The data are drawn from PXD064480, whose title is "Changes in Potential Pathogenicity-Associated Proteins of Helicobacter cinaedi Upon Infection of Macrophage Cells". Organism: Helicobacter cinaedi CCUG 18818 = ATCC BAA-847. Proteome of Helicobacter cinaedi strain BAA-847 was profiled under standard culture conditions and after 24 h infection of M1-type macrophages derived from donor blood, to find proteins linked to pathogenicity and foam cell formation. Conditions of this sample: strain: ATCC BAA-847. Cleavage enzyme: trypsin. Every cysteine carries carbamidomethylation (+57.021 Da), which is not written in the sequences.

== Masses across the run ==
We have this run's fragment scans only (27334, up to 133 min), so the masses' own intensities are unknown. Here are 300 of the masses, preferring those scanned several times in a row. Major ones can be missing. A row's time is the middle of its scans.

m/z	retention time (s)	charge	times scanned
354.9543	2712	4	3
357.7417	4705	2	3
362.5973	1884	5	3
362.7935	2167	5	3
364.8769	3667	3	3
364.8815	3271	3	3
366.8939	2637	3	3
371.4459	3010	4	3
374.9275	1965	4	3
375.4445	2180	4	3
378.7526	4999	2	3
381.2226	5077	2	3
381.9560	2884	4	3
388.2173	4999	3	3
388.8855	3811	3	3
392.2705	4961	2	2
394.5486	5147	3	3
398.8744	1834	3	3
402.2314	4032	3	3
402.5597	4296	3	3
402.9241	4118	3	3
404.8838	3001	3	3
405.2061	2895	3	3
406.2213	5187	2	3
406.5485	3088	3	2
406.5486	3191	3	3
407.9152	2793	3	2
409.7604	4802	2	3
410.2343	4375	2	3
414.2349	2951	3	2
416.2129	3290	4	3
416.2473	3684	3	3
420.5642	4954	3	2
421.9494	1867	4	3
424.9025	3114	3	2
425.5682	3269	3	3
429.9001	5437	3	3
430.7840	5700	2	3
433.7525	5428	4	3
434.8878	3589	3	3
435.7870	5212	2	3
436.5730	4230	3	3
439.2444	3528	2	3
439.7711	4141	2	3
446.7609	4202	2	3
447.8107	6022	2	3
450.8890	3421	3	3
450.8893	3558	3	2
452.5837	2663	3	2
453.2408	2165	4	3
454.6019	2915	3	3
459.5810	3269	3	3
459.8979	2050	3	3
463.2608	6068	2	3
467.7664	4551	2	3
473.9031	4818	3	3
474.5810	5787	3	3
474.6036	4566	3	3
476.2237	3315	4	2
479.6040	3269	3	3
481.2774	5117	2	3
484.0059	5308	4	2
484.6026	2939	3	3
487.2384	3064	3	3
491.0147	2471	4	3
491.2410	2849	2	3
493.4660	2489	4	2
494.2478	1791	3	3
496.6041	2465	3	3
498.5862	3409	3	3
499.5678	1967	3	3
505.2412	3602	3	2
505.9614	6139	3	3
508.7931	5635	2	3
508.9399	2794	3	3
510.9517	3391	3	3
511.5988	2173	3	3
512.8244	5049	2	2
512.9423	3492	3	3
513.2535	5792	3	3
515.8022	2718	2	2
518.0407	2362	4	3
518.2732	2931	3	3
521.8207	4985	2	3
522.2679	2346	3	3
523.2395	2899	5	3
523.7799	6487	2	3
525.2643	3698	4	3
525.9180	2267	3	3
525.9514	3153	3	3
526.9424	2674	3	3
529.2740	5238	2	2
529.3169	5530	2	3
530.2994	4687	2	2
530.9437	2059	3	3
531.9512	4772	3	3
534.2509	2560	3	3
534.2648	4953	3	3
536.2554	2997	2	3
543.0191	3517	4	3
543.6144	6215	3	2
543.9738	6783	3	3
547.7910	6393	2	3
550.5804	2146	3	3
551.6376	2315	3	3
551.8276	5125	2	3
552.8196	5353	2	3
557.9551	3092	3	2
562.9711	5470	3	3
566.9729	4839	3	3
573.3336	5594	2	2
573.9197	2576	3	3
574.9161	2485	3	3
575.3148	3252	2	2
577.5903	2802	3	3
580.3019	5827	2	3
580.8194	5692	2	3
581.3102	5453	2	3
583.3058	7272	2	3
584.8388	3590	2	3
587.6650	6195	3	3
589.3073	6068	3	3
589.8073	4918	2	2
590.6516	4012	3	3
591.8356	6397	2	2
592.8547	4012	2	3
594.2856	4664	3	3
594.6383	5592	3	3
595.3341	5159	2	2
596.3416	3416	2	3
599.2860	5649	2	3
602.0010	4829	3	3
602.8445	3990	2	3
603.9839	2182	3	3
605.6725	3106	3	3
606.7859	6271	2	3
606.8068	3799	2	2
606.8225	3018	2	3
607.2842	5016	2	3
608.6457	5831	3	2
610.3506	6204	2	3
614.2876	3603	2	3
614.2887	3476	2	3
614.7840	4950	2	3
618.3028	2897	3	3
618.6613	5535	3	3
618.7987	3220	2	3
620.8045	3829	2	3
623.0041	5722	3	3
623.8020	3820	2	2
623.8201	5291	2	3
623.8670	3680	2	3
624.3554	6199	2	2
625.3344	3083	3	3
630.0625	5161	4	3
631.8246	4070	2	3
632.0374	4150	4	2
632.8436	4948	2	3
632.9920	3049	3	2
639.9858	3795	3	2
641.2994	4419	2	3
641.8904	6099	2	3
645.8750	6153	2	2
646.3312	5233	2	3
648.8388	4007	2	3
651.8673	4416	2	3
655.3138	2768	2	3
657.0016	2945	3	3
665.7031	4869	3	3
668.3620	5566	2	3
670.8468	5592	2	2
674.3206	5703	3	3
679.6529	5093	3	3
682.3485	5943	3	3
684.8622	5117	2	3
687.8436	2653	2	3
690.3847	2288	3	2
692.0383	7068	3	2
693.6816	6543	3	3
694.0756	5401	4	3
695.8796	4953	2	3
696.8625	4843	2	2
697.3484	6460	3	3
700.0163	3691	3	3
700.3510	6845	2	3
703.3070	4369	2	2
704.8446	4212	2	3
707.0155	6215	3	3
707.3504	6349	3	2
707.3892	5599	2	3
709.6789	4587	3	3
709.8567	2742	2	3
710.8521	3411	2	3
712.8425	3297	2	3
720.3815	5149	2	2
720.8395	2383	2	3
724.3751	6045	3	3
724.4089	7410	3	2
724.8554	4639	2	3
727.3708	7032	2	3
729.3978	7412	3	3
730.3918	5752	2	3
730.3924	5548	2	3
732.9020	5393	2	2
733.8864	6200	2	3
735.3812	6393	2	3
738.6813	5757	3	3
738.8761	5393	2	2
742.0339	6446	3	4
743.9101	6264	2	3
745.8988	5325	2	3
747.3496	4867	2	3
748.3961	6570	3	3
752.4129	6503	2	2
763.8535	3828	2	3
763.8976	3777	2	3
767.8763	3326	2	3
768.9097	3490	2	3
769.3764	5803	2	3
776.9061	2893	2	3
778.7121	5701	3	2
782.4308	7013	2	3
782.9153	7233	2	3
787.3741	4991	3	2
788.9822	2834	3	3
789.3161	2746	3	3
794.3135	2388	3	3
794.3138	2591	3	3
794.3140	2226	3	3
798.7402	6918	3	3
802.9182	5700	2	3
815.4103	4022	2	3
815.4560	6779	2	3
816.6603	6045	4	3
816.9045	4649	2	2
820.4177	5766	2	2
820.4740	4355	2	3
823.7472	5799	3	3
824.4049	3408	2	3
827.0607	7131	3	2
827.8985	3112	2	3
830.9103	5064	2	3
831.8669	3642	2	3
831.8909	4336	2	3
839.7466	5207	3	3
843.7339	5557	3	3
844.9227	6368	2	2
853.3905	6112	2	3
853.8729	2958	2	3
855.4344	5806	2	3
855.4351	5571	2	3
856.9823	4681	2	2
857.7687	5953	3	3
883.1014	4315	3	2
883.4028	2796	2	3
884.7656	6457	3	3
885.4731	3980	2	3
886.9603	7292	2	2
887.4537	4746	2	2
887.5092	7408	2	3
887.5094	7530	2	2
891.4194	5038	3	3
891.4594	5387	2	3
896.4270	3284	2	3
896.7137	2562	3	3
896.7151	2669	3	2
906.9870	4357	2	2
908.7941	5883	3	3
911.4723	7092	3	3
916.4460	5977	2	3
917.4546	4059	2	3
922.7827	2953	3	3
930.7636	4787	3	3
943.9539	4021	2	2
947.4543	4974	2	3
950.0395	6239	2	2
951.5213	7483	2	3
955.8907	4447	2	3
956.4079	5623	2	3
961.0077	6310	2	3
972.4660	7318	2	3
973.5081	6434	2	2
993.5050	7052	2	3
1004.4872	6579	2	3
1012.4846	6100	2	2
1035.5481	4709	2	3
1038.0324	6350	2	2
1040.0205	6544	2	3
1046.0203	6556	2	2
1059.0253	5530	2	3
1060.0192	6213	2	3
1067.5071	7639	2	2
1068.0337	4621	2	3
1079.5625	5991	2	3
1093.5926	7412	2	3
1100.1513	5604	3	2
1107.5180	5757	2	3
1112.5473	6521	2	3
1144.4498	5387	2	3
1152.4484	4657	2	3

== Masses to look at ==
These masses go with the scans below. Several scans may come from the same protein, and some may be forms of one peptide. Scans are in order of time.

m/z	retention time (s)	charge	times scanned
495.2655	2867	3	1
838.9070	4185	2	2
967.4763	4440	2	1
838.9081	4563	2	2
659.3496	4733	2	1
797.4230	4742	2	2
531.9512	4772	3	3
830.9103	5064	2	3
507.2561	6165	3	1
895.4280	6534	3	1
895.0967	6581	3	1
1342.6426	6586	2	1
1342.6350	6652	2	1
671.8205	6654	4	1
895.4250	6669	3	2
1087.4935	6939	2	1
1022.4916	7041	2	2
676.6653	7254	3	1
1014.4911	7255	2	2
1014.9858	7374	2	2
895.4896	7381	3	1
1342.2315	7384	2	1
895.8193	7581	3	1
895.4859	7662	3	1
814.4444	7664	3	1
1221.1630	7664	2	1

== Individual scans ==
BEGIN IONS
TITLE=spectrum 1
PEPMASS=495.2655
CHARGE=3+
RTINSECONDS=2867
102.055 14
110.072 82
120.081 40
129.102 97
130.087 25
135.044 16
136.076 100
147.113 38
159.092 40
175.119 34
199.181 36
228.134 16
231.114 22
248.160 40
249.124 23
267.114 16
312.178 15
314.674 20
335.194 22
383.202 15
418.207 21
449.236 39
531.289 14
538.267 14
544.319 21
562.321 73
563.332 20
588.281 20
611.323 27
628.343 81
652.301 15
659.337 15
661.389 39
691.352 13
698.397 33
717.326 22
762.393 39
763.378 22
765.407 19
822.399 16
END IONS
Assigned peaks: 136.076 (imm. Y), 129.102 (y1-H2O), 562.321 (y5), 248.160 (y2), 661.389 (y6), 449.236 (y4), 147.113 (y1), 130.087 (y1-NH3), 335.194 (y3), 822.399 (b8), 659.337 (b7), 102.055 (imm. E)
Peptide call: GKLESGSYVLNSTK picked at isotope +1
Assignment confidence: high
Protein: Elongation factor G (fusA, A0AAI8MNR2)

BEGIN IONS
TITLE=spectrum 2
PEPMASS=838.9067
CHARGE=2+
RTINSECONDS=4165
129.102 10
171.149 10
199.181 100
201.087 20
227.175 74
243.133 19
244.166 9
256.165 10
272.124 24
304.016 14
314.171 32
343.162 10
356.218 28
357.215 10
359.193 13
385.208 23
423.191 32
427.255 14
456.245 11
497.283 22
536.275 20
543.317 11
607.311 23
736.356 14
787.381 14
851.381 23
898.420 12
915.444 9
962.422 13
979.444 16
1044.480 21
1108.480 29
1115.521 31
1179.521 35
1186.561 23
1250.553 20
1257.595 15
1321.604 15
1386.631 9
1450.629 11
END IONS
Assigned peaks: 199.181 (a2), 227.175 (b2), 1179.521 (y10), 423.191 (y3), 314.171 (int. LEA), 1115.521 (y10-CH4SO), 1108.480 (y9), 356.218 (b3), 272.124 (int. EAA), 1186.561 (y11-CH4SO), 851.381 (y7), 385.208 (int. LEAA), 607.311 (y5), 1044.480 (y9-CH4SO), 1250.553 (y11), 536.275 (y4), 201.087 (int. EA), 243.133 (int. LE), 979.444 (y8), 1257.595 (y12-CH4SO), 1321.604 (y12), 427.255 (b4), 736.356 (y6), 787.381 (y7-CH4SO), 359.193 (y3-CH4SO), 962.422 (y8-NH3), 1450.629 (y13), 543.317 (y5-CH4SO), 129.102 (y1-H2O), 343.162 (int. EAAA), 915.444 (y8-CH4SO), 1386.631 (y13-CH4SO)
Peptide call: LLEAAAEQDEALM[Oxidation]EK
Assignment confidence: high
Protein: Elongation factor G (fusA, A0AAI8MNR2)

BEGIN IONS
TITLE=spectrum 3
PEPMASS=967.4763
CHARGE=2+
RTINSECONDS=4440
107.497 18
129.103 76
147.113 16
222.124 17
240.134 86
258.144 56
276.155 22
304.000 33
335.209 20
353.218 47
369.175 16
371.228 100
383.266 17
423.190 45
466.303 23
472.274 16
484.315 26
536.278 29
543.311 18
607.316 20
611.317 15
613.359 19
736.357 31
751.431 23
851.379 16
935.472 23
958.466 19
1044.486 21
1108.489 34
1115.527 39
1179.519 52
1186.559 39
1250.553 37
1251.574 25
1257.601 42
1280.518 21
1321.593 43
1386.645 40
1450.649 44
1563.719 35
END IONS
Compared with scan 2, the neutral mass is about 257.14 Da heavier. Recurring here: scan 2's y5, y6, y7, y9, y10, y11, y12 and y13. Moved by the same mass: that scan's b2 to 484.315 (b4 here), b3 to 613.359 (b5 here).
Assigned peaks: 371.228 (b3), 240.134 (b2-H2O), 129.103 (y1-H2O), 258.144 (b2), 1179.519 (y10), 353.218 (b3-H2O), 423.190 (y3), 1450.649 (y13), 1321.593 (y12), 1257.601 (y12-CH4SO), 1386.645 (y13-CH4SO), 1186.559 (y11-CH4SO), 1115.527 (y10-CH4SO), 1250.553 (y11), 1563.719 (y14), 1108.489 (y9), 736.357 (y6), 536.278 (y4), 484.315 (b4), 466.303 (b4-H2O), 935.472 (prec-CH4SO^2+), 276.155 (y2), 1044.486 (y9-CH4SO), 607.316 (y5), 613.359 (b5), 958.466 (prec-H2O^2+), 543.311 (y5-CH4SO), 851.379 (y7), 147.113 (y1), 472.274 (y4-CH4SO)
Peptide call: EKLLEAAAEQDEALM[Oxidation]EK
Assignment confidence: high
Protein: Elongation factor G (fusA, A0AAI8MNR2)

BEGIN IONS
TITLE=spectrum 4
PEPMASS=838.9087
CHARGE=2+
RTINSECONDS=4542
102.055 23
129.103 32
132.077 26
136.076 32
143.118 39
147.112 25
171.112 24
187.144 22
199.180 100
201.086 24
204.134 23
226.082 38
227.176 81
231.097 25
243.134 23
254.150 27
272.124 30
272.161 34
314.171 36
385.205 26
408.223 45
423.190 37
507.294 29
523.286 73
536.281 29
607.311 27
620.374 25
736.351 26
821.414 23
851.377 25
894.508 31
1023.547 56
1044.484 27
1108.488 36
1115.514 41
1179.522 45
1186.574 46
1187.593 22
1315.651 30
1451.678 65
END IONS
Same precursor as scan 2, but 6 min later. Recurring here: scan 2's b2, y3, y4, y5, y6, y7, y9 and y10.
Assigned peaks: 199.180 (a2), 227.176 (b2), 1179.522 (y10), 1115.514 (y10-CH4SO), 423.190 (y3), 1108.488 (y9), 314.171 (int. LEA), 129.103 (y1-H2O), 272.124 (int. EAA), 536.281 (y4), 607.311 (y5), 1044.484 (y9-CH4SO), 736.351 (y6), 385.205 (int. LEAA), 147.112 (y1), 851.377 (y7), 102.055 (imm. E)
Peptide call: LLEAAAEQDEALM[Oxidation]EK
Assignment confidence: high
Protein: Elongation factor G (fusA, A0AAI8MNR2)

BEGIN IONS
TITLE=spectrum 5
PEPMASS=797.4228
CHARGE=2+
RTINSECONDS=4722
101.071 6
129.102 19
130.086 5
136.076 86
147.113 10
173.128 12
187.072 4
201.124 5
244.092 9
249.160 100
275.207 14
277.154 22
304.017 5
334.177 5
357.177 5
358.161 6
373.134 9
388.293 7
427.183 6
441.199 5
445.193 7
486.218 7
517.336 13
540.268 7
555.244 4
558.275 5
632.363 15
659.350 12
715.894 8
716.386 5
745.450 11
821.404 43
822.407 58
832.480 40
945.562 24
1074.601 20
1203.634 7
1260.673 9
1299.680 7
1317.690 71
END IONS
Assigned peaks: 249.160 (a2), 136.076 (imm. Y), 1317.690 (y12), 832.480 (y7), 945.562 (y8), 277.154 (b2), 1074.601 (y9), 129.102 (y1-H2O), 632.363 (y5), 275.207 (y2), 517.336 (y4), 659.350 (y12^2+), 173.128 (int. LS-CO), 745.450 (y6), 147.113 (y1), 244.092 (int. GGE), 1260.673 (y11), 373.134 (int. GGEE), 715.894 (y13^2+), 1299.680 (y12-H2O), 388.293 (y3), 445.193 (int. SIDE), 358.161 (int. IDE), 357.177 (int. LGGE), 201.124 (int. LS), 334.177 (b3), 130.086 (y1-NH3), 187.072 (int. GE)
Peptide call: YLGGEELSIDEIKK
Assignment confidence: high
Protein: Elongation factor G (fusA, A0AAI8MNR2)

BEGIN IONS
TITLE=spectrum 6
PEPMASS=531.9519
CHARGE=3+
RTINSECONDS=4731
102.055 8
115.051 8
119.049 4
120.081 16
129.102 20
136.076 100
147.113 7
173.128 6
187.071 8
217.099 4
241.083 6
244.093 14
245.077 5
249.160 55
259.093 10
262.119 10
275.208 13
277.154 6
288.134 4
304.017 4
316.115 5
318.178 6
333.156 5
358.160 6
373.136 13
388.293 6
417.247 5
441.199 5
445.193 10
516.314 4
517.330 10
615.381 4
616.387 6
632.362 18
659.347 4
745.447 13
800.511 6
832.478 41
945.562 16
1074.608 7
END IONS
The same neutral mass as scan 5, in a different charge state and at about the same time. The peaks in common include that scan's y3, y4, y5, y6, y7, y8, y9 and y12^2+.
Assigned peaks: 136.076 (imm. Y), 249.160 (a2), 832.478 (y7), 129.102 (y1-H2O), 632.362 (y5), 945.562 (y8), 244.093 (int. GGE), 745.447 (y6), 275.208 (y2), 373.136 (int. GGEE), 517.330 (y4), 259.093 (int. EE), 445.193 (int. SIDE), 115.051 (int. GG), 102.055 (imm. E), 187.071 (int. GE), 147.113 (y1), 1074.608 (y9), 358.160 (int. IDE), 388.293 (y3), 241.083 (int. EE-H2O), 277.154 (b2), 316.115 (int. GEE), 245.077 (int. DE), 659.347 (y12^2+)
Peptide call: YLGGEELSIDEIKK
Assignment confidence: high
Protein: Elongation factor G (fusA, A0AAI8MNR2)

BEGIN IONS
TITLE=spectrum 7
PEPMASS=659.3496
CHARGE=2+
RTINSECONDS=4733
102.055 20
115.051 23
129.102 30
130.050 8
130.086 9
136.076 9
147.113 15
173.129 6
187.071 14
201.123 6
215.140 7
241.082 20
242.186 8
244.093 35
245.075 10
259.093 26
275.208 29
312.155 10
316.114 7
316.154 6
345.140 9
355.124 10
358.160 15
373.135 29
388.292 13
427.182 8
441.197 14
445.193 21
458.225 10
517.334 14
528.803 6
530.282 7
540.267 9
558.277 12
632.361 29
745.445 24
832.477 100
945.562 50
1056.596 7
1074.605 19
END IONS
Relative to scan 5, this peptide measures about 276.15 Da lighter. Recurring here: that scan's y2, y3, y4, y5, y6, y7, y8 and y9.
Assigned peaks: 832.477 (y7), 945.562 (y8), 244.093 (b3), 129.102 (y1-H2O), 373.135 (b4), 275.208 (y2), 632.361 (y5), 259.093 (int. EE), 745.445 (y6), 115.051 (b2), 445.193 (int. SIDE), 102.055 (imm. E), 241.082 (int. EE-H2O), 1074.605 (y9), 358.160 (int. IDE), 147.113 (y1), 187.071 (int. GE), 517.334 (y4), 388.292 (y3), 355.124 (b4-H2O), 245.075 (int. DE), 130.086 (y1-NH3), 345.140 (a4), 242.186 (int. IK), 316.114 (int. GEE), 1056.596 (y9-H2O), 173.129 (int. LS-CO), 528.803 (y9-H2O^2+), 201.123 (int. LS)
Peptide call: GGEELSIDEIKK
Assignment confidence: high
Protein: Elongation factor G (fusA, A0AAI8MNR2)

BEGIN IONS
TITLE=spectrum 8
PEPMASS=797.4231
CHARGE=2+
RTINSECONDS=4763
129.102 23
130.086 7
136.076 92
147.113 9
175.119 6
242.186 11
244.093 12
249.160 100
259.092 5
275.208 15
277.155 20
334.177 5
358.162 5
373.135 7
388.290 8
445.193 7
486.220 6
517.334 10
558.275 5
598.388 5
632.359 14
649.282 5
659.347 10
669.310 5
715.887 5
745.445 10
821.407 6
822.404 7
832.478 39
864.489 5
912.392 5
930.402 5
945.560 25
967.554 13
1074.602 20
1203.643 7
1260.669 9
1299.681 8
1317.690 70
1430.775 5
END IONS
The same precursor as scan 5. Shared peaks include that scan's y6, y7, y8, y9, y11, y12, y12^2+ and y13^2+.
Assigned peaks: 249.160 (a2), 136.076 (imm. Y), 1317.690 (y12), 832.478 (y7), 945.560 (y8), 129.102 (y1-H2O), 277.155 (b2), 1074.602 (y9), 275.208 (y2), 632.359 (y5), 244.093 (int. GGE), 242.186 (int. IK), 517.334 (y4), 745.445 (y6), 659.347 (y12^2+), 1260.669 (y11), 147.113 (y1), 1299.681 (y12-H2O), 388.290 (y3), 445.193 (int. SIDE), 130.086 (y1-NH3), 1203.643 (y10), 373.135 (int. GGEE), 715.887 (y13^2+), 259.092 (int. EE), 358.162 (int. IDE), 1430.775 (y13), 334.177 (b3), 649.282 (b6)
Peptide call: YLGGEELSIDEIKK
Assignment confidence: high
Protein: Elongation factor G (fusA, A0AAI8MNR2)

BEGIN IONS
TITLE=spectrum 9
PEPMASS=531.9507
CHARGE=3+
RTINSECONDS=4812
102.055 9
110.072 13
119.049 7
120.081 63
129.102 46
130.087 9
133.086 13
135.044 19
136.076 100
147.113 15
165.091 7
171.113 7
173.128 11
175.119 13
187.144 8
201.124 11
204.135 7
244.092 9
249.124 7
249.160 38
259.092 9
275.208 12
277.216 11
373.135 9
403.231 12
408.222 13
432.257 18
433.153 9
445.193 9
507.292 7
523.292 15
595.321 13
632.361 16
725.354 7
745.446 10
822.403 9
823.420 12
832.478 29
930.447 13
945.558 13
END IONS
The same neutral mass as scan 5, at another charge, but 2 min later. Shared peaks include that scan's y1, y2, y5, y6, y7 and y8.
Assigned peaks: 136.076 (imm. Y), 129.102 (y1-H2O), 249.160 (a2), 832.478 (y7), 632.361 (y5), 147.113 (y1), 945.558 (y8), 275.208 (y2), 745.446 (y6), 445.193 (int. SIDE), 130.087 (y1-NH3), 102.055 (imm. E), 373.135 (int. GGEE), 244.092 (int. GGE)
Peptide call: YLGGEELSIDEIKK
Assignment confidence: fairly high
Protein: Elongation factor G (fusA, A0AAI8MNR2)

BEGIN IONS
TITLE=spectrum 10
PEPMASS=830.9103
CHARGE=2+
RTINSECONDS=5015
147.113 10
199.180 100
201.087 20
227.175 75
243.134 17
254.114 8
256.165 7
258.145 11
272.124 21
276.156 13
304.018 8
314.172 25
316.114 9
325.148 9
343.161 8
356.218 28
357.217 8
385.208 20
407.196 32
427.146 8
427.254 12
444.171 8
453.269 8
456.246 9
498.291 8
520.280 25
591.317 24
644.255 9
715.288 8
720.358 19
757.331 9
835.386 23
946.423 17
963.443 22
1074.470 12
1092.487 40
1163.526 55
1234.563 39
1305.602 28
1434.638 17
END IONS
Against scan 2, this peptide measures about 15.99 Da lighter. The peaks in common include that scan's b2, b3 and b4. Shifted by that mass: that scan's y3 to 407.196, y4 to 520.280, y5 to 591.317, y6 to 720.358, y7 to 835.386.
Assigned peaks: 199.180 (a2), 227.175 (b2), 1163.526 (y10), 1092.487 (y9), 1234.563 (y11), 407.196 (y3), 1305.602 (y12), 356.218 (b3), 520.280 (y4), 314.172 (int. LEA), 591.317 (y5), 835.386 (y7), 963.443 (y8), 272.124 (int. EAA), 385.208 (int. LEAA), 201.087 (int. EA), 720.358 (y6), 946.423 (y8-NH3), 243.134 (int. LE), 1434.638 (y13), 276.156 (y2), 427.254 (b4), 1074.470 (y9-H2O), 258.145 (y2-H2O), 147.113 (y1), 316.114 (int. DEA), 444.171 (int. AEQD), 343.161 (int. EAAA), 254.114 (int. EAA-H2O), 498.291 (b5)
Peptide call: LLEAAAEQDEALMEK
Assignment confidence: high
Protein: Elongation factor G (fusA, A0AAI8MNR2)

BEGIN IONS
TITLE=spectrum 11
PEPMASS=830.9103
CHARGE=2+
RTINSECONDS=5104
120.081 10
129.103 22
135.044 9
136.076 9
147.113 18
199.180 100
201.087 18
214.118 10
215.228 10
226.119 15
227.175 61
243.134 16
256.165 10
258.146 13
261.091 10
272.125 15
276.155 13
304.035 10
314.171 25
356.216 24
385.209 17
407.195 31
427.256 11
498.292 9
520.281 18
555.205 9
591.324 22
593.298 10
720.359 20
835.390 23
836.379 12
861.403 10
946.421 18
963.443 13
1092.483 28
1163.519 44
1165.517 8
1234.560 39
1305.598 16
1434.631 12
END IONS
Same precursor as scan 10. The peaks in common include that scan's y6, y7, y8, y9, y10, y11, y12 and y13.
Assigned peaks: 199.180 (a2), 227.175 (b2), 1163.519 (y10), 1234.560 (y11), 407.195 (y3), 1092.483 (y9), 314.171 (int. LEA), 356.216 (b3), 835.390 (y7), 129.103 (y1-H2O), 591.324 (y5), 720.359 (y6), 201.087 (int. EA), 946.421 (y8-NH3), 520.281 (y4), 147.113 (y1), 385.209 (int. LEAA), 1305.598 (y12), 243.134 (int. LE), 272.125 (int. EAA), 963.443 (y8), 276.155 (y2), 258.146 (y2-H2O), 1434.631 (y13), 427.256 (b4), 214.118 (int. AAA), 261.091 (int. ME), 498.292 (b5)
Peptide call: LLEAAAEQDEALMEK
Assignment confidence: high
Protein: Elongation factor G (fusA, A0AAI8MNR2)

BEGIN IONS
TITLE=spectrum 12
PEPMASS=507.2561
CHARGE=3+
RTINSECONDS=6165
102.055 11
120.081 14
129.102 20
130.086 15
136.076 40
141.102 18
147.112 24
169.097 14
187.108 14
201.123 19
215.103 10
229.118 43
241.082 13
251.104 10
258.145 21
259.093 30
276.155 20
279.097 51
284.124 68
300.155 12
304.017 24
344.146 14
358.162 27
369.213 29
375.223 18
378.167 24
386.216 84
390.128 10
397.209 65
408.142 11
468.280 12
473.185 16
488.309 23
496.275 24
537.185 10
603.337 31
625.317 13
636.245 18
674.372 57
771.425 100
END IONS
Assigned peaks: 771.425 (y7), 386.216 (y7^2+), 284.124 (int. PAD), 397.209 (int. IPAD), 674.372 (y6), 279.097 (b2), 229.118 (int. VE), 136.076 (imm. Y), 603.337 (y5), 259.093 (int. EE), 358.162 (int. VEE), 378.167 (b3), 147.112 (y1), 496.275 (int. PADLV), 488.309 (y4), 258.145 (y2-H2O), 276.155 (y2), 129.102 (y1-H2O), 201.123 (int. VE-CO), 141.102 (int. PA-CO), 375.223 (y3), 636.245 (b5), 473.185 (int. DVEE), 130.086 (y1-NH3), 344.146 (int. DVE), 169.097 (int. PA), 187.108 (int. DV-CO), 241.082 (int. EE-H2O), 625.317 (int. PADLVE), 300.155 (int. ADL), 102.055 (imm. E), 251.104 (a2), 215.103 (int. DV)
Peptide call: YDVEEIPADLVEK
Assignment confidence: high
Protein: Elongation factor G (fusA, A0AAI8MNR2)

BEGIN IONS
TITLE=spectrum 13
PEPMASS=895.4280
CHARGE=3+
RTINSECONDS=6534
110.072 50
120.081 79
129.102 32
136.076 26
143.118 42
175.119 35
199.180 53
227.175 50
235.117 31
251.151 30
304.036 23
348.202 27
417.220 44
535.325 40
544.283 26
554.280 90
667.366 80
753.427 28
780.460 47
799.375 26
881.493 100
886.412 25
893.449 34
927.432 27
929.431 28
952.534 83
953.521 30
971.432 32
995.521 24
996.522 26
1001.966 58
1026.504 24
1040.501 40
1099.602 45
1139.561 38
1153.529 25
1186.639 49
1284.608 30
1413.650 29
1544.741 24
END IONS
Assigned peaks: 881.493 (y9), 120.081 (imm. F), 143.118 (a2), 535.325 (y5), 129.102 (y1-H2O), 971.432 (b9), 1284.608 (y13), 1413.650 (y14), 753.427 (y7), 996.522 (y10 isotope), 1153.529 (b11-H2O), 995.521 (y10)
Peptide call: GIDPKDESELSVESSDNGAFAGLAFK picked at isotope +1
Assignment confidence: fairly high
Protein: Elongation factor G (fusA, A0AAI8MNR2)

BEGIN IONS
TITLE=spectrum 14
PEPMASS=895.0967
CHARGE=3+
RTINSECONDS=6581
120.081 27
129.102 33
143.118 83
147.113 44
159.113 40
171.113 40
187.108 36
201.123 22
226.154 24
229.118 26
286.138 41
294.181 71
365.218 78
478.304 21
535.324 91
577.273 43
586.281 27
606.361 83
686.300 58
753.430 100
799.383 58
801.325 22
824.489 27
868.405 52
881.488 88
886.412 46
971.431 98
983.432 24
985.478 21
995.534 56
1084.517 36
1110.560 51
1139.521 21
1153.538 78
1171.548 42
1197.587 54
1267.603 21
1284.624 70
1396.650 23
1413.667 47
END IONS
Assigned peaks: 753.430 (y7), 971.431 (b9), 535.324 (y5), 881.488 (y9), 606.361 (y6), 143.118 (a2), 1153.538 (b11-H2O), 365.218 (y3), 294.181 (y2), 1284.624 (y13), 686.300 (int. PKDESE), 995.534 (y10), 1197.587 (y12), 1110.560 (y11), 1413.667 (y14), 147.113 (y1), 577.273 (b11-H2O^2+), 1171.548 (b11), 286.138 (b3), 171.113 (b2), 159.113 (int. SV-CO), 187.108 (int. SV), 1084.517 (b10), 129.102 (y1-H2O), 586.281 (b11^2+), 120.081 (imm. F), 229.118 (int. ID), 226.154 (int. PK), 1396.650 (y14-NH3), 201.123 (int. LS), 478.304 (y4), 1267.603 (y13-NH3)
Peptide call: GIDPKDESELSVESSDNGAFAGLAFK
Assignment confidence: high
Protein: Elongation factor G (fusA, A0AAI8MNR2)

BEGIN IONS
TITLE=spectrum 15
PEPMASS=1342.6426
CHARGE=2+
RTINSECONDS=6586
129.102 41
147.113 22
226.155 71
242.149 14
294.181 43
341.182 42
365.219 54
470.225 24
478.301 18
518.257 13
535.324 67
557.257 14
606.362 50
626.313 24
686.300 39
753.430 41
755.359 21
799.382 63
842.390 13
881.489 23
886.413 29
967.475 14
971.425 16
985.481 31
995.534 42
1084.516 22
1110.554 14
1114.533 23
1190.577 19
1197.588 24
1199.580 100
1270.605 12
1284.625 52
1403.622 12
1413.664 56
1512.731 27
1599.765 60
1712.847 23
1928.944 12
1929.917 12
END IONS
Assigned peaks: 1199.580 (y23^2+), 226.155 (int. PK), 535.324 (y5), 1599.765 (y16), 1413.664 (y14), 365.219 (y3), 1284.625 (y13), 606.362 (y6), 294.181 (y2), 995.534 (y10), 341.182 (int. DPK), 129.102 (y1-H2O), 753.430 (y7), 686.300 (int. PKDESE), 1512.731 (y15), 626.313 (b6), 470.225 (int. PKDE), 1197.588 (y12), 881.489 (y9), 1712.847 (y17), 147.113 (y1), 1084.516 (b10), 755.359 (b7), 1190.577 (y23-H2O^2+), 478.301 (y4), 971.425 (b9), 242.149 (int. AGL), 1110.554 (y11), 557.257 (int. PKDES), 842.390 (b8), 1270.605 (b12)
Peptide call: GIDPKDESELSVESSDNGAFAGLAFK picked at isotope +1
Assignment confidence: high
Protein: Elongation factor G (fusA, A0AAI8MNR2)

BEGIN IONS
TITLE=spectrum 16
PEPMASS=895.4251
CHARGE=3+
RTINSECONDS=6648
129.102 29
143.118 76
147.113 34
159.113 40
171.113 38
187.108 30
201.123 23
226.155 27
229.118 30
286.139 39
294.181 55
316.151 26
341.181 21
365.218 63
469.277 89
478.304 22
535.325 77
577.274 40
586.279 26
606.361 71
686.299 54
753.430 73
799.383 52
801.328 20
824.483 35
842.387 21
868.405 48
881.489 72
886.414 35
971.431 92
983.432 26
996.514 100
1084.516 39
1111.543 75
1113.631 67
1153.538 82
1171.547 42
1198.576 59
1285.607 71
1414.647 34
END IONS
Relative to scan 14, the neutral mass is about 0.99 Da heavier. Recurring here: that scan's y1, y2, y3, y4, y5, y6, y7 and y9. Moved by the same mass: that scan's y10 to 996.514, y11 to 1111.543, y12 to 1198.576, y13 to 1285.607, y14 to 1414.647.
Assigned peaks: 996.514 (y10), 971.431 (b9), 1153.538 (b11-H2O), 535.325 (y5), 143.118 (a2), 1111.543 (y11), 753.430 (y7), 881.489 (y9), 606.361 (y6), 1285.607 (y13), 365.218 (y3), 1198.576 (y12), 294.181 (y2), 686.299 (int. PKDESE), 1171.547 (b11), 577.274 (b11-H2O^2+), 159.113 (int. SV-CO), 286.139 (b3), 1084.516 (b10), 171.113 (b2), 147.113 (y1), 1414.647 (y14), 187.108 (int. SV), 229.118 (int. ID), 129.102 (y1-H2O), 226.155 (int. PK), 316.151 (int. SVE), 586.279 (b11^2+), 201.123 (int. LS), 478.304 (y4), 842.387 (b8), 341.181 (int. DPK)
Peptide call: GIDPKDESELSVESSDN[Deamidated]GAFAGLAFK
Assignment confidence: high
Protein: Elongation factor G (fusA, A0AAI8MNR2)

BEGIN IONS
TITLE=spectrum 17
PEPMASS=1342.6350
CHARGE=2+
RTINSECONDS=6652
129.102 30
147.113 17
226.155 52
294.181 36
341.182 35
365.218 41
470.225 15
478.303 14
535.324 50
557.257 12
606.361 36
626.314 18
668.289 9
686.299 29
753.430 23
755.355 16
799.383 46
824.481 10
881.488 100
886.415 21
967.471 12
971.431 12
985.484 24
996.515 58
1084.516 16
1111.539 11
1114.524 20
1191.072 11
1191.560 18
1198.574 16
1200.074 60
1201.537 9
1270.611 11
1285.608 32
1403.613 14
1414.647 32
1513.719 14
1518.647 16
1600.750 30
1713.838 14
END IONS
The same neutral mass as scan 16, at another charge and at about the same time. Recurring here: that scan's y6, y7, y9, y10, y11, y12, y13 and y14.
Assigned peaks: 881.488 (y9), 1200.074 (y23^2+), 996.515 (y10), 226.155 (int. PK), 535.324 (y5), 365.218 (y3), 606.361 (y6), 294.181 (y2), 341.182 (int. DPK), 1414.647 (y14), 1285.608 (y13), 129.102 (y1-H2O), 1600.750 (y16), 686.299 (int. PKDESE), 753.430 (y7), 1191.560 (y23-NH3^2+), 626.314 (b6), 147.113 (y1), 1084.516 (b10), 1198.574 (y12), 755.355 (b7), 470.225 (int. PKDE), 478.303 (y4), 1513.719 (y15), 1713.838 (y17), 557.257 (int. PKDES), 971.431 (b9), 1111.539 (y11), 1270.611 (b12), 1191.072 (y23-H2O^2+)
Peptide call: GIDPKDESELSVESSDN[Deamidated]GAFAGLAFK
Assignment confidence: high
Protein: Elongation factor G (fusA, A0AAI8MNR2)

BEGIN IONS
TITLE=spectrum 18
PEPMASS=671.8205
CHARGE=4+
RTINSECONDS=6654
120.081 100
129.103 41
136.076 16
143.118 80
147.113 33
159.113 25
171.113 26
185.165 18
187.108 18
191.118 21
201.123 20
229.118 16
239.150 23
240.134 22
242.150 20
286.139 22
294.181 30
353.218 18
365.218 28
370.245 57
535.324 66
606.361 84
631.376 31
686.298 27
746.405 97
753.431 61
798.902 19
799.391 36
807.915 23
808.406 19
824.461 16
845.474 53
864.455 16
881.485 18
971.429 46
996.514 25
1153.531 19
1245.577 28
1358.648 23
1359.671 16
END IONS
Same neutral mass as scan 16, at another charge and at about the same time. The peaks in common include scan 16's y1, y2, y3, y5, y6, y7, y9 and y10.
Assigned peaks: 120.081 (imm. F), 606.361 (y6), 143.118 (a2), 535.324 (y5), 753.431 (y7), 971.429 (b9), 129.103 (y1-H2O), 147.113 (y1), 294.181 (y2), 365.218 (y3), 686.298 (int. PKDESE), 171.113 (b2), 159.113 (int. SV-CO), 996.514 (y10), 286.139 (b3), 201.123 (int. LS), 242.150 (int. AGL), 1153.531 (b11-H2O), 881.485 (y9), 187.108 (int. SV), 229.118 (int. ID), 824.461 (y8), 864.455 (y9-NH3)
Peptide call: GIDPKDESELSVESSDN[Deamidated]GAFAGLAFK
Assignment confidence: fairly high
Protein: Elongation factor G (fusA, A0AAI8MNR2)

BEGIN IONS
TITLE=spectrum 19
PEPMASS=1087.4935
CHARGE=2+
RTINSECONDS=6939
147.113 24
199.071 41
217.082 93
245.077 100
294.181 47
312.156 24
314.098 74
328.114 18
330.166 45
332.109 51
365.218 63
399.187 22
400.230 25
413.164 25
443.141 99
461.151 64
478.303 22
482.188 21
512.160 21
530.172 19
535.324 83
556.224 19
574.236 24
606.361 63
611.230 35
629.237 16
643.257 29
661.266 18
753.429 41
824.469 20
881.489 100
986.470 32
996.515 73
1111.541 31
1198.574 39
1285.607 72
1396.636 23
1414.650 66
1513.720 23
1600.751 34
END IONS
Against scan 18, this peptide measures about 510.28 Da lighter. The peaks in common include that scan's y2, y3, y5, y6, y7, y8, y9 and y10. Moved by the same mass: that scan's b9 to 461.151 (b4 here).
Assigned peaks: 881.489 (y9), 245.077 (b2), 443.141 (b4-H2O), 217.082 (a2), 535.324 (y5), 314.098 (b3-H2O), 996.515 (y10), 1285.607 (y13), 1414.650 (y14), 461.151 (b4), 365.218 (y3), 606.361 (y6), 332.109 (b3), 294.181 (y2), 330.166 (int. SEL), 753.429 (y7), 1198.574 (y12), 1600.751 (y16), 1111.541 (y11), 643.257 (b6-H2O), 312.156 (int. SEL-H2O), 147.113 (y1), 574.236 (b5), 1396.636 (y14-H2O), 1513.720 (y15), 478.303 (y4), 824.469 (y8), 556.224 (b5-H2O), 661.266 (b6)
Peptide call: DESELSVESSDN[Deamidated]GAFAGLAFK
Assignment confidence: high
Protein: Elongation factor G (fusA, A0AAI8MNR2)

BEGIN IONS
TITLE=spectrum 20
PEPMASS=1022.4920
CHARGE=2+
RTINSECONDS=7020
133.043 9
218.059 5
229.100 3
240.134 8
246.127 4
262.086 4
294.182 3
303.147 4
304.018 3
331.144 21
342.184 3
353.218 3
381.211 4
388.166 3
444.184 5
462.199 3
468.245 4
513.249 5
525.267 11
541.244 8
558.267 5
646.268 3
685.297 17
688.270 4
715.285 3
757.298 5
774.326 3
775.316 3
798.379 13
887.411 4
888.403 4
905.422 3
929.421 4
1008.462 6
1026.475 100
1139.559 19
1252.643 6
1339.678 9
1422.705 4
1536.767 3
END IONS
Assigned peaks: 1026.475 (y9), 331.144 (b3), 1139.559 (y10), 685.297 (y6), 798.379 (y7), 525.267 (y5), 133.043 (imm. C(cam)), 1339.678 (y12), 541.244 (b5-NH3), 1252.643 (y11), 1008.462 (y9-H2O), 218.059 (int. GC), 558.267 (b5), 262.086 (int. NM[Oxidation]), 303.147 (a3), 888.403 (b8-NH3), 887.411 (b8-H2O), 468.245 (y4), 929.421 (y8), 1422.705 (y13-CH4SO), 381.211 (y3), 905.422 (b8), 342.184 (int. IPM), 462.199 (int. LNM[Oxidation]S), 775.316 (b7-NH3), 774.326 (b7-H2O), 294.182 (y2), 388.166 (int. CLN), 229.100 (int. PM), 646.268 (int. PMLCGS)
Peptide call: IGCLNM[Oxidation]SLIPMLCGSSFK
Assignment confidence: high
Protein: Elongation factor G (fusA, A0AAI8MNR2)

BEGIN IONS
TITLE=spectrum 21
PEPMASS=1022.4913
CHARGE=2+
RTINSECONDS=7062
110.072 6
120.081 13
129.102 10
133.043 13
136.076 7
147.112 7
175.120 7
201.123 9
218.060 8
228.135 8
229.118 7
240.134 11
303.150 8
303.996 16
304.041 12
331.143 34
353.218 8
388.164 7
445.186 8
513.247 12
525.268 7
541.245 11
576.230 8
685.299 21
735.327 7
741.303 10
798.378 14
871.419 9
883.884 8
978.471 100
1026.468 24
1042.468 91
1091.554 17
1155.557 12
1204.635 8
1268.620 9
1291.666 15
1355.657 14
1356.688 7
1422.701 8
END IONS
The same precursor as scan 20. A modification may sit on another residue here, which would move the fragments between the two sites. Recurring here: scan 20's b3, y5, y6 and y7.
Assigned peaks: 978.471 (y9-CH4SO), 1042.468 (y9), 331.143 (b3), 685.299 (y6), 1091.554 (y10-CH4SO), 1291.666 (y12-CH4SO), 798.378 (y7), 1355.657 (y12), 133.043 (imm. C(cam)), 120.081 (imm. F), 1155.557 (y10), 541.245 (b5-NH3), 129.102 (y1-H2O), 871.419 (b8-H2O), 1268.620 (y11), 201.123 (int. SL), 1204.635 (y11-CH4SO), 445.186 (int. GCLN), 1422.701 (y13-CH4SO), 218.060 (int. GC), 228.135 (int. LN), 303.150 (a3), 388.164 (int. CLN), 147.112 (y1), 525.268 (y5)
Peptide call: IGCLNMSLIPM[Oxidation]LCGSSFK
Assignment confidence: high
Protein: Elongation factor G (fusA, A0AAI8MNR2)

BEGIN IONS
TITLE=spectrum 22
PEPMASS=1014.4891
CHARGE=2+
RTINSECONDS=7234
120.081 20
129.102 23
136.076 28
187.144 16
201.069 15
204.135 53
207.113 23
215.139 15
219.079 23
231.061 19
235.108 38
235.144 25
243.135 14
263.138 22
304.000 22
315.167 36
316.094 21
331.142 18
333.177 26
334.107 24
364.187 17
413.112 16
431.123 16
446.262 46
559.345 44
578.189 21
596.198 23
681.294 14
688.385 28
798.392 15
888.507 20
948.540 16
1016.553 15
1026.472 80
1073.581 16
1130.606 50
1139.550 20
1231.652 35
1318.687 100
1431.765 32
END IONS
Relative to scan 21, this peptide measures about 16.00 Da lighter. Recurring here: scan 21's b3 and y7. Shifted by that mass: that scan's y9 to 1026.472, y10 to 1139.550.
Assigned peaks: 1026.472 (y9), 129.102 (y1-H2O), 1139.550 (y10), 120.081 (imm. F), 331.142 (b3), 364.187 (y3-NH3), 798.392 (y7)
Peptide call: IGCLNMSLIPMLCGSSFK
Assignment confidence: low
Protein: Elongation factor G (fusA, A0AAI8MNR2), if the peptide is right

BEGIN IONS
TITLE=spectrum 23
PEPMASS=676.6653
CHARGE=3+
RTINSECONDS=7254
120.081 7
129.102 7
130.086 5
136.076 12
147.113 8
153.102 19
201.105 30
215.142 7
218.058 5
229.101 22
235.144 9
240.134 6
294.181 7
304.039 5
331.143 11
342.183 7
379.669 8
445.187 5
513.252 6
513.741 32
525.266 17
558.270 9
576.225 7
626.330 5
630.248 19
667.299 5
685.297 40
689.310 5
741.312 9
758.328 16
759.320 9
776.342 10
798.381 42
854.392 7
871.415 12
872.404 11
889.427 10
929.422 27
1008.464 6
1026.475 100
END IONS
Against scan 21, this peptide measures about 15.99 Da lighter. Recurring here: scan 21's b3, y1, y5, y6 and y7. Moved by the same mass: scan 21's y9 to 1026.475.
Assigned peaks: 1026.475 (y9), 798.381 (y7), 685.297 (y6), 513.741 (y9^2+), 201.105 (int. PM-CO), 929.422 (y8), 229.101 (int. PM), 153.102 (b2-H2O), 525.266 (y5), 758.328 (b7-H2O), 871.415 (b8-H2O), 872.404 (b8-NH3), 331.143 (b3), 889.427 (b8), 776.342 (b7), 759.320 (b7-NH3), 558.270 (b5), 147.113 (y1), 129.102 (y1-H2O), 294.181 (y2), 342.183 (int. IPM), 120.081 (imm. F), 1008.464 (y9-H2O), 130.086 (y1-NH3), 445.187 (int. GCLN), 218.058 (int. GC), 689.310 (b6)
Peptide call: IGCLNMSLIPMLCGSSFK
Assignment confidence: high
Protein: Elongation factor G (fusA, A0AAI8MNR2)

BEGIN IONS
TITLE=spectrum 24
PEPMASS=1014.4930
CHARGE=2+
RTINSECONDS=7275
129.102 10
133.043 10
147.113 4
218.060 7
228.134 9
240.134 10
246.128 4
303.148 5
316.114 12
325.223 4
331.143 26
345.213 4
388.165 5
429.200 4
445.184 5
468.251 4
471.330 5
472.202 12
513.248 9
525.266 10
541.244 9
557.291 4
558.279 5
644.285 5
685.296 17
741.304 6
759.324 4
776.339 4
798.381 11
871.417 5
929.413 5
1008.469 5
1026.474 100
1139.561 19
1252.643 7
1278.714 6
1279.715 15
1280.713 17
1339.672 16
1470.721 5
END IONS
Same neutral mass as scan 23, in a different charge state and at about the same time. The peaks in common include scan 23's b3, b7, y1, y5, y6, y7, y8 and y9.
Assigned peaks: 1026.474 (y9), 331.143 (b3), 1139.561 (y10), 685.296 (y6), 1339.672 (y12), 798.381 (y7), 525.266 (y5), 133.043 (imm. C(cam)), 129.102 (y1-H2O), 541.244 (b5-NH3), 228.134 (int. LN), 218.060 (int. GC), 1252.643 (y11), 1470.721 (y13), 871.417 (b8-H2O), 1008.469 (y9-H2O), 303.148 (a3), 388.165 (int. CLN), 445.184 (int. GCLN), 929.413 (y8), 759.324 (b7-NH3), 776.339 (b7), 147.113 (y1)
Peptide call: IGCLNMSLIPMLCGSSFK
Assignment confidence: high
Protein: Elongation factor G (fusA, A0AAI8MNR2)

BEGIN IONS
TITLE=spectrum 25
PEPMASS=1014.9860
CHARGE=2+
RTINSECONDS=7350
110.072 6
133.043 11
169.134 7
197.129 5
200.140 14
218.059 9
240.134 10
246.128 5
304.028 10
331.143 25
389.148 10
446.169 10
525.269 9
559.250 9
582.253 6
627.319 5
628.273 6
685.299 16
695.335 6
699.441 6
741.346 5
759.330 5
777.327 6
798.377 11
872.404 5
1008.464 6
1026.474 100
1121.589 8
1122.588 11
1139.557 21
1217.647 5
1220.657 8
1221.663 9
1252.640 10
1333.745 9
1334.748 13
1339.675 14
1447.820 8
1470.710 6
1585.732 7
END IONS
Compared with scan 23, this peptide measures about 0.98 Da heavier. Recurring here: scan 23's b3, y5, y6, y7 and y9. Moved by the same mass: that scan's b5 to 559.250, b7 to 777.327.
Assigned peaks: 1026.474 (y9), 331.143 (b3), 1139.557 (y10), 685.299 (y6), 1339.675 (y12), 798.377 (y7), 133.043 (imm. C(cam)), 389.148 (int. CLN[Deamidated]), 446.169 (int. GCLN[Deamidated]), 1252.640 (y11), 218.059 (int. GC), 525.269 (y5), 559.250 (b5), 1585.732 (y14), 777.327 (b7), 1008.464 (y9-H2O), 1470.710 (y13), 872.404 (b8-H2O)
Peptide call: IGCLN[Deamidated]MSLIPMLCGSSFK
Assignment confidence: high
Protein: Elongation factor G (fusA, A0AAI8MNR2)

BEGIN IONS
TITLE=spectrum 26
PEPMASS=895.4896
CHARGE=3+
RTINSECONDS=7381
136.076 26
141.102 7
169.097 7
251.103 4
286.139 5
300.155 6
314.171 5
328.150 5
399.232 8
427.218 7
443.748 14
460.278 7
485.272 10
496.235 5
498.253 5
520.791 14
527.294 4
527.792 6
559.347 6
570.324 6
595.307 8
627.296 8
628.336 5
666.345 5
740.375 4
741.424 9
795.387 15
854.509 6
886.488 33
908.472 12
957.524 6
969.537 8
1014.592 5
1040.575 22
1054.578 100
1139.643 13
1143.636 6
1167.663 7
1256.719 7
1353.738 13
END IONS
Assigned peaks: 1054.578 (y10), 886.488 (y8), 136.076 (imm. Y), 1040.575 (b10), 443.748 (y8^2+), 520.791 (b10^2+), 1353.738 (b13), 1139.643 (b11), 485.272 (b9^2+), 741.424 (b7), 595.307 (int. PAPTEV), 399.232 (b4), 627.296 (int. PTEVAE), 969.537 (b9), 169.097 (int. PA), 427.218 (int. PTEV), 460.278 (y4), 1167.663 (y11), 141.102 (int. PA-CO), 854.509 (b8), 559.347 (y5), 957.524 (y9), 527.792 (y10^2+), 570.324 (b11^2+), 300.155 (int. LDA), 286.139 (int. DAV), 328.150 (int. PTE), 628.336 (b6), 314.171 (int. VVD), 498.253 (int. PTEVA), 527.294 (b5)
Peptide call: NKGVQTLLDAVVDYLPAPTEVAEIK picked at isotope +1
Assignment confidence: high
Protein: Elongation factor G (fusA, A0AAI8MNR2)

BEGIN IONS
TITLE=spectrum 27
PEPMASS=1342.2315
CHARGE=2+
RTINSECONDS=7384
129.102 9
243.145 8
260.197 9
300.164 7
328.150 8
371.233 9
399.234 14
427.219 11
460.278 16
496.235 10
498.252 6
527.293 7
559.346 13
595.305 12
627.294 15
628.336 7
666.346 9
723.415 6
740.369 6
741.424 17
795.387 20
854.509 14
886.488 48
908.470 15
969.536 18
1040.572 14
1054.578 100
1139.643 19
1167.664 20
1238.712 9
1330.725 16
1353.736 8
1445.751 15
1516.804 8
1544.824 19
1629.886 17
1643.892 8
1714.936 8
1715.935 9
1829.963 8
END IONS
Assigned peaks: 1054.578 (y10), 886.488 (y8), 1167.664 (y11), 1544.824 (y14), 1139.643 (b11), 969.536 (b9), 1629.886 (b15), 741.424 (b7), 1330.725 (y12), 460.278 (y4), 627.294 (int. PTEVAE), 1445.751 (y13), 854.509 (b8), 399.234 (b4), 1040.572 (b10), 559.346 (y5), 595.305 (int. PAPTEV), 427.219 (int. PTEV), 1238.712 (b12), 1715.935 (y16 isotope), 260.197 (y2), 371.233 (y3-H2O), 129.102 (y1-H2O), 243.145 (b2), 328.150 (int. PTE), 1643.892 (y15), 1353.736 (b13), 1714.936 (y16), 1829.963 (y17), 1516.804 (b14), 628.336 (b6), 300.164 (b3), 527.293 (b5), 723.415 (b7-H2O), 498.252 (int. PTEVA)
Peptide call: NKGVQTLLDAVVDYLPAPTEVAEIK
Assignment confidence: high
Protein: Elongation factor G (fusA, A0AAI8MNR2)

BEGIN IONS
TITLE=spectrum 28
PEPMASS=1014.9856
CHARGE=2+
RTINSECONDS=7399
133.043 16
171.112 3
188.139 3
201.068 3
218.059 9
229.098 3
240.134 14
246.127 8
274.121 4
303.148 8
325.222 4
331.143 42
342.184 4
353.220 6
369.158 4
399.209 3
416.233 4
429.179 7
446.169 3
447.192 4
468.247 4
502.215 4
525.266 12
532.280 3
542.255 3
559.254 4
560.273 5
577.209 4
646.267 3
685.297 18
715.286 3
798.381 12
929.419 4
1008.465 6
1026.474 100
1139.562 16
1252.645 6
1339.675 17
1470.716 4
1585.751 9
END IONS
Same precursor as scan 25. Recurring here: that scan's y6, y7, y9, y10, y11, y12, y13 and y14.
Assigned peaks: 1026.474 (y9), 331.143 (b3), 685.297 (y6), 1339.675 (y12), 133.043 (imm. C(cam)), 1139.562 (y10), 798.381 (y7), 525.266 (y5), 1585.751 (y14), 218.059 (int. GC), 303.148 (a3), 246.127 (int. CL-CO), 1252.645 (y11), 1008.465 (y9-H2O), 274.121 (int. CL), 468.247 (y4), 342.184 (int. IPM), 929.419 (y8), 1470.716 (y13), 447.192 (int. LN[Deamidated]MS), 502.215 (int. PMLC), 559.254 (b5), 446.169 (int. GCLN[Deamidated]), 171.112 (b2), 646.267 (int. PMLCGS), 229.098 (int. PM)
Peptide call: IGCLN[Deamidated]MSLIPMLCGSSFK
Assignment confidence: high
Protein: Elongation factor G (fusA, A0AAI8MNR2)

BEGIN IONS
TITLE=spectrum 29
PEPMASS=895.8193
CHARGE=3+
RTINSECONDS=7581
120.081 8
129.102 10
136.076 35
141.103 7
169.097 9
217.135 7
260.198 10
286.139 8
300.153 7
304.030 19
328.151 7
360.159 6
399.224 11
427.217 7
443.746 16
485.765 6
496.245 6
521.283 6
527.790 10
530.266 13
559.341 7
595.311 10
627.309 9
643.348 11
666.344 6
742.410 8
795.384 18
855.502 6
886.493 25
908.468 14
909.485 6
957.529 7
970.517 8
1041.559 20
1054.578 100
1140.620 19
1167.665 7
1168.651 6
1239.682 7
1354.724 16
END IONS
Assigned peaks: 1054.578 (y10), 136.076 (imm. Y), 886.493 (y8), 1041.559 (b10), 1140.620 (b11), 1354.724 (b13), 443.746 (y8^2+), 399.224 (int. LDAV), 527.790 (y10^2+), 595.311 (int. PAPTEV), 260.198 (y2), 129.102 (y1-H2O), 169.097 (int. PA), 970.517 (b9), 286.139 (int. DAV), 742.410 (b7), 957.529 (y9), 141.103 (int. PA-CO), 300.153 (int. LDA), 1239.682 (b12), 559.341 (y5), 1167.665 (y11), 427.217 (int. PTEV), 328.151 (int. PTE), 855.502 (b8), 521.283 (b10^2+), 485.765 (b9^2+)
Peptide call: N[Deamidated]KGVQTLLDAVVDYLPAPTEVAEIK picked at isotope +1
Assignment confidence: medium
Lower-ranked matches: NKGVQ[Deamidated]TLLDAVVDYLPAPTEVAEIK picked at isotope +1 (very low)
Protein: Elongation factor G (fusA, A0AAI8MNR2)

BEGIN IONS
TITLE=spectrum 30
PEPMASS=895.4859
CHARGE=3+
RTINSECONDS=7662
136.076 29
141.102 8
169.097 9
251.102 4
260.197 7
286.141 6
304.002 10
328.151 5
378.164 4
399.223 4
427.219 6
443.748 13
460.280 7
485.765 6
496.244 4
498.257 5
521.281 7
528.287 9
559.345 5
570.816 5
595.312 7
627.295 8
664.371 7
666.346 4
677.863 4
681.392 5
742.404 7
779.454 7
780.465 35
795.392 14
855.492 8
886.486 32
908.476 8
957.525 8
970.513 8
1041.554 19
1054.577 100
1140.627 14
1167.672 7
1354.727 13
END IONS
Relative to scan 27, this peptide measures about 0.99 Da heavier. Recurring here: scan 27's y2, y4, y5, y8, y10 and y11. Shifted by that mass: scan 27's b7 to 742.404, b8 to 855.492, b9 to 970.513, b10 to 1041.554, b11 to 1140.627.
Assigned peaks: 1054.577 (y10), 886.486 (y8), 136.076 (imm. Y), 1041.554 (b10), 1140.627 (b11), 443.748 (y8^2+), 1354.727 (b13), 169.097 (int. PA), 141.102 (int. PA-CO), 970.513 (b9), 855.492 (b8), 957.525 (y9), 627.295 (int. PTEVAE), 595.312 (int. PAPTEV), 460.280 (y4), 521.281 (b10^2+), 742.404 (b7), 260.197 (y2), 1167.672 (y11), 485.765 (b9^2+), 427.219 (int. PTEV), 286.141 (int. DAV), 570.816 (b11^2+), 559.345 (y5), 498.257 (int. PTEVA), 328.151 (int. PTE), 378.164 (int. VDY), 399.223 (int. LDAV), 677.863 (b13^2+)
Peptide call: N[Deamidated]KGVQTLLDAVVDYLPAPTEVAEIK
Assignment confidence: fairly high
Protein: Elongation factor G (fusA, A0AAI8MNR2)

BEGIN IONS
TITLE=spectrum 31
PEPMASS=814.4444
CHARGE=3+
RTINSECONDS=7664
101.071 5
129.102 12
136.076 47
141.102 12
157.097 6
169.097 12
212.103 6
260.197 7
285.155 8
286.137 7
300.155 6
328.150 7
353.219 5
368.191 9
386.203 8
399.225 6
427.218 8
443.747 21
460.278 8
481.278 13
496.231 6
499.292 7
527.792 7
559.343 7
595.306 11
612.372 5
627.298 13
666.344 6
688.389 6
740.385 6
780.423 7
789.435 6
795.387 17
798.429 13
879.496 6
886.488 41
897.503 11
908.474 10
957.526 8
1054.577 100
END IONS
Relative to scan 27, this peptide measures about 242.14 Da lighter. The peaks in common include that scan's y2, y4, y5, y8 and y10. Moved by the same mass: that scan's b4 to 157.097 (b2 here), b5 to 285.155 (b3 here), b6 to 386.203 (b4 here), b7 to 499.292 (b5 here), b8 to 612.372 (b6 here).
Assigned peaks: 1054.577 (y10), 136.076 (imm. Y), 886.488 (y8), 443.747 (y8^2+), 798.429 (b8), 627.298 (int. PTEVAE), 481.278 (b5-H2O), 169.097 (int. PA), 129.102 (a2), 141.102 (int. PA-CO), 897.503 (b9), 595.306 (int. PAPTEV), 368.191 (b4-H2O), 957.526 (y9), 427.218 (int. PTEV), 285.155 (b3), 460.278 (y4), 386.203 (b4), 499.292 (b5), 559.343 (y5), 260.197 (y2), 286.137 (int. DAV), 527.792 (y10^2+), 328.150 (int. PTE), 780.423 (b8-H2O), 157.097 (b2), 879.496 (b9-H2O), 688.389 (y6), 399.225 (int. LDAV), 789.435 (y7), 300.155 (int. LDA), 101.071 (imm. Q), 612.372 (b6)
Peptide call: GVQTLLDAVVDYLPAPTEVAEIK
Assignment confidence: high
Protein: Elongation factor G (fusA, A0AAI8MNR2)

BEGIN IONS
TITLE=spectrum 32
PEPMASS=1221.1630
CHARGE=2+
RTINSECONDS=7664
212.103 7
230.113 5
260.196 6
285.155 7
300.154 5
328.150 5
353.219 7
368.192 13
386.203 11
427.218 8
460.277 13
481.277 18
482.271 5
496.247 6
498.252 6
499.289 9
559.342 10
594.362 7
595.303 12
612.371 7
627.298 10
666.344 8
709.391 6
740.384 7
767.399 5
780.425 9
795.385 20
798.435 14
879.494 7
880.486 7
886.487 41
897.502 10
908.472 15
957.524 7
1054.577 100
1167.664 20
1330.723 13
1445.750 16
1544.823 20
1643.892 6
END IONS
The same neutral mass as scan 31, in a different charge state and at about the same time. The peaks in common include scan 31's b8, b9, y2, y4, y5, y8, y9 and y10.
Assigned peaks: 1054.577 (y10), 886.487 (y8), 1167.664 (y11), 1544.823 (y14), 481.277 (b5-H2O), 1445.750 (y13), 798.435 (b8), 1330.723 (y12), 368.192 (b4-H2O), 460.277 (y4), 595.303 (int. PAPTEV), 386.203 (b4), 627.298 (int. PTEVAE), 559.342 (y5), 897.502 (b9), 780.425 (b8-H2O), 499.289 (b5), 427.218 (int. PTEV), 285.155 (b3), 212.103 (int. QT-H2O), 879.494 (b9-H2O), 957.524 (y9), 594.362 (b6-H2O), 612.371 (b6), 498.252 (int. PTEVA), 1643.892 (y15), 260.196 (y2), 709.391 (b7-H2O), 328.150 (int. PTE), 230.113 (int. QT), 300.154 (int. LDA)
Peptide call: GVQTLLDAVVDYLPAPTEVAEIK
Assignment confidence: high
Protein: Elongation factor G (fusA, A0AAI8MNR2)

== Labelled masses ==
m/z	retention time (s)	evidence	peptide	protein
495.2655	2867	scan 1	GKLESGSYVLNSTK picked at isotope +1	fusA
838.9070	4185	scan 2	LLEAAAEQDEALM[Oxidation]EK	fusA
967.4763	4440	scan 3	EKLLEAAAEQDEALM[Oxidation]EK	fusA
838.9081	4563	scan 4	LLEAAAEQDEALM[Oxidation]EK	fusA
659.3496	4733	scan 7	GGEELSIDEIKK	fusA
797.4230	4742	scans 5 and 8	YLGGEELSIDEIKK	fusA
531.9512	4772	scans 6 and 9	YLGGEELSIDEIKK	fusA
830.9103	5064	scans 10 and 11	LLEAAAEQDEALMEK	fusA
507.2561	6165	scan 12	YDVEEIPADLVEK	fusA
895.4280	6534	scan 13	GIDPKDESELSVESSDNGAFAGLAFK picked at isotope +1	fusA
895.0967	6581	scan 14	GIDPKDESELSVESSDNGAFAGLAFK	fusA
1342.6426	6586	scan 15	GIDPKDESELSVESSDNGAFAGLAFK picked at isotope +1	fusA
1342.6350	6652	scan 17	GIDPKDESELSVESSDN[Deamidated]GAFAGLAFK	fusA
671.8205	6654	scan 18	GIDPKDESELSVESSDN[Deamidated]GAFAGLAFK	fusA
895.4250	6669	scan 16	GIDPKDESELSVESSDN[Deamidated]GAFAGLAFK	fusA
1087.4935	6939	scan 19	DESELSVESSDN[Deamidated]GAFAGLAFK	fusA
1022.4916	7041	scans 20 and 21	IGCLNM[Oxidation]SLIPMLCGSSFK	fusA
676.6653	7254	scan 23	IGCLNMSLIPMLCGSSFK	fusA
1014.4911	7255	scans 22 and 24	IGCLNMSLIPMLCGSSFK	fusA
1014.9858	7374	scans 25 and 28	IGCLN[Deamidated]MSLIPMLCGSSFK	fusA
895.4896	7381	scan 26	NKGVQTLLDAVVDYLPAPTEVAEIK picked at isotope +1	fusA
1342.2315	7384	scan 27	NKGVQTLLDAVVDYLPAPTEVAEIK	fusA
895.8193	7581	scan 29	N[Deamidated]KGVQTLLDAVVDYLPAPTEVAEIK picked at isotope +1 (uncertain)	fusA
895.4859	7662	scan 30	N[Deamidated]KGVQTLLDAVVDYLPAPTEVAEIK	fusA
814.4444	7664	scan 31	GVQTLLDAVVDYLPAPTEVAEIK	fusA
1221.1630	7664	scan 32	GVQTLLDAVVDYLPAPTEVAEIK	fusA

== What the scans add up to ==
- Scans 1, 2, 3, 4, 5, 6, 7, 8, 9, 10, 11, 12, 13, 14, 15, 16, 17, 18, 19, 20, 21, 23, 24, 25, 26, 27, 28, 29, 30, 31 and 32: 11 peptides of Elongation factor G (fusA, A0AAI8MNR2). These scans cover residues 195-207, 213-243, 247-315 and 333-346 of its 692 residues. Scan 22 may belong here too.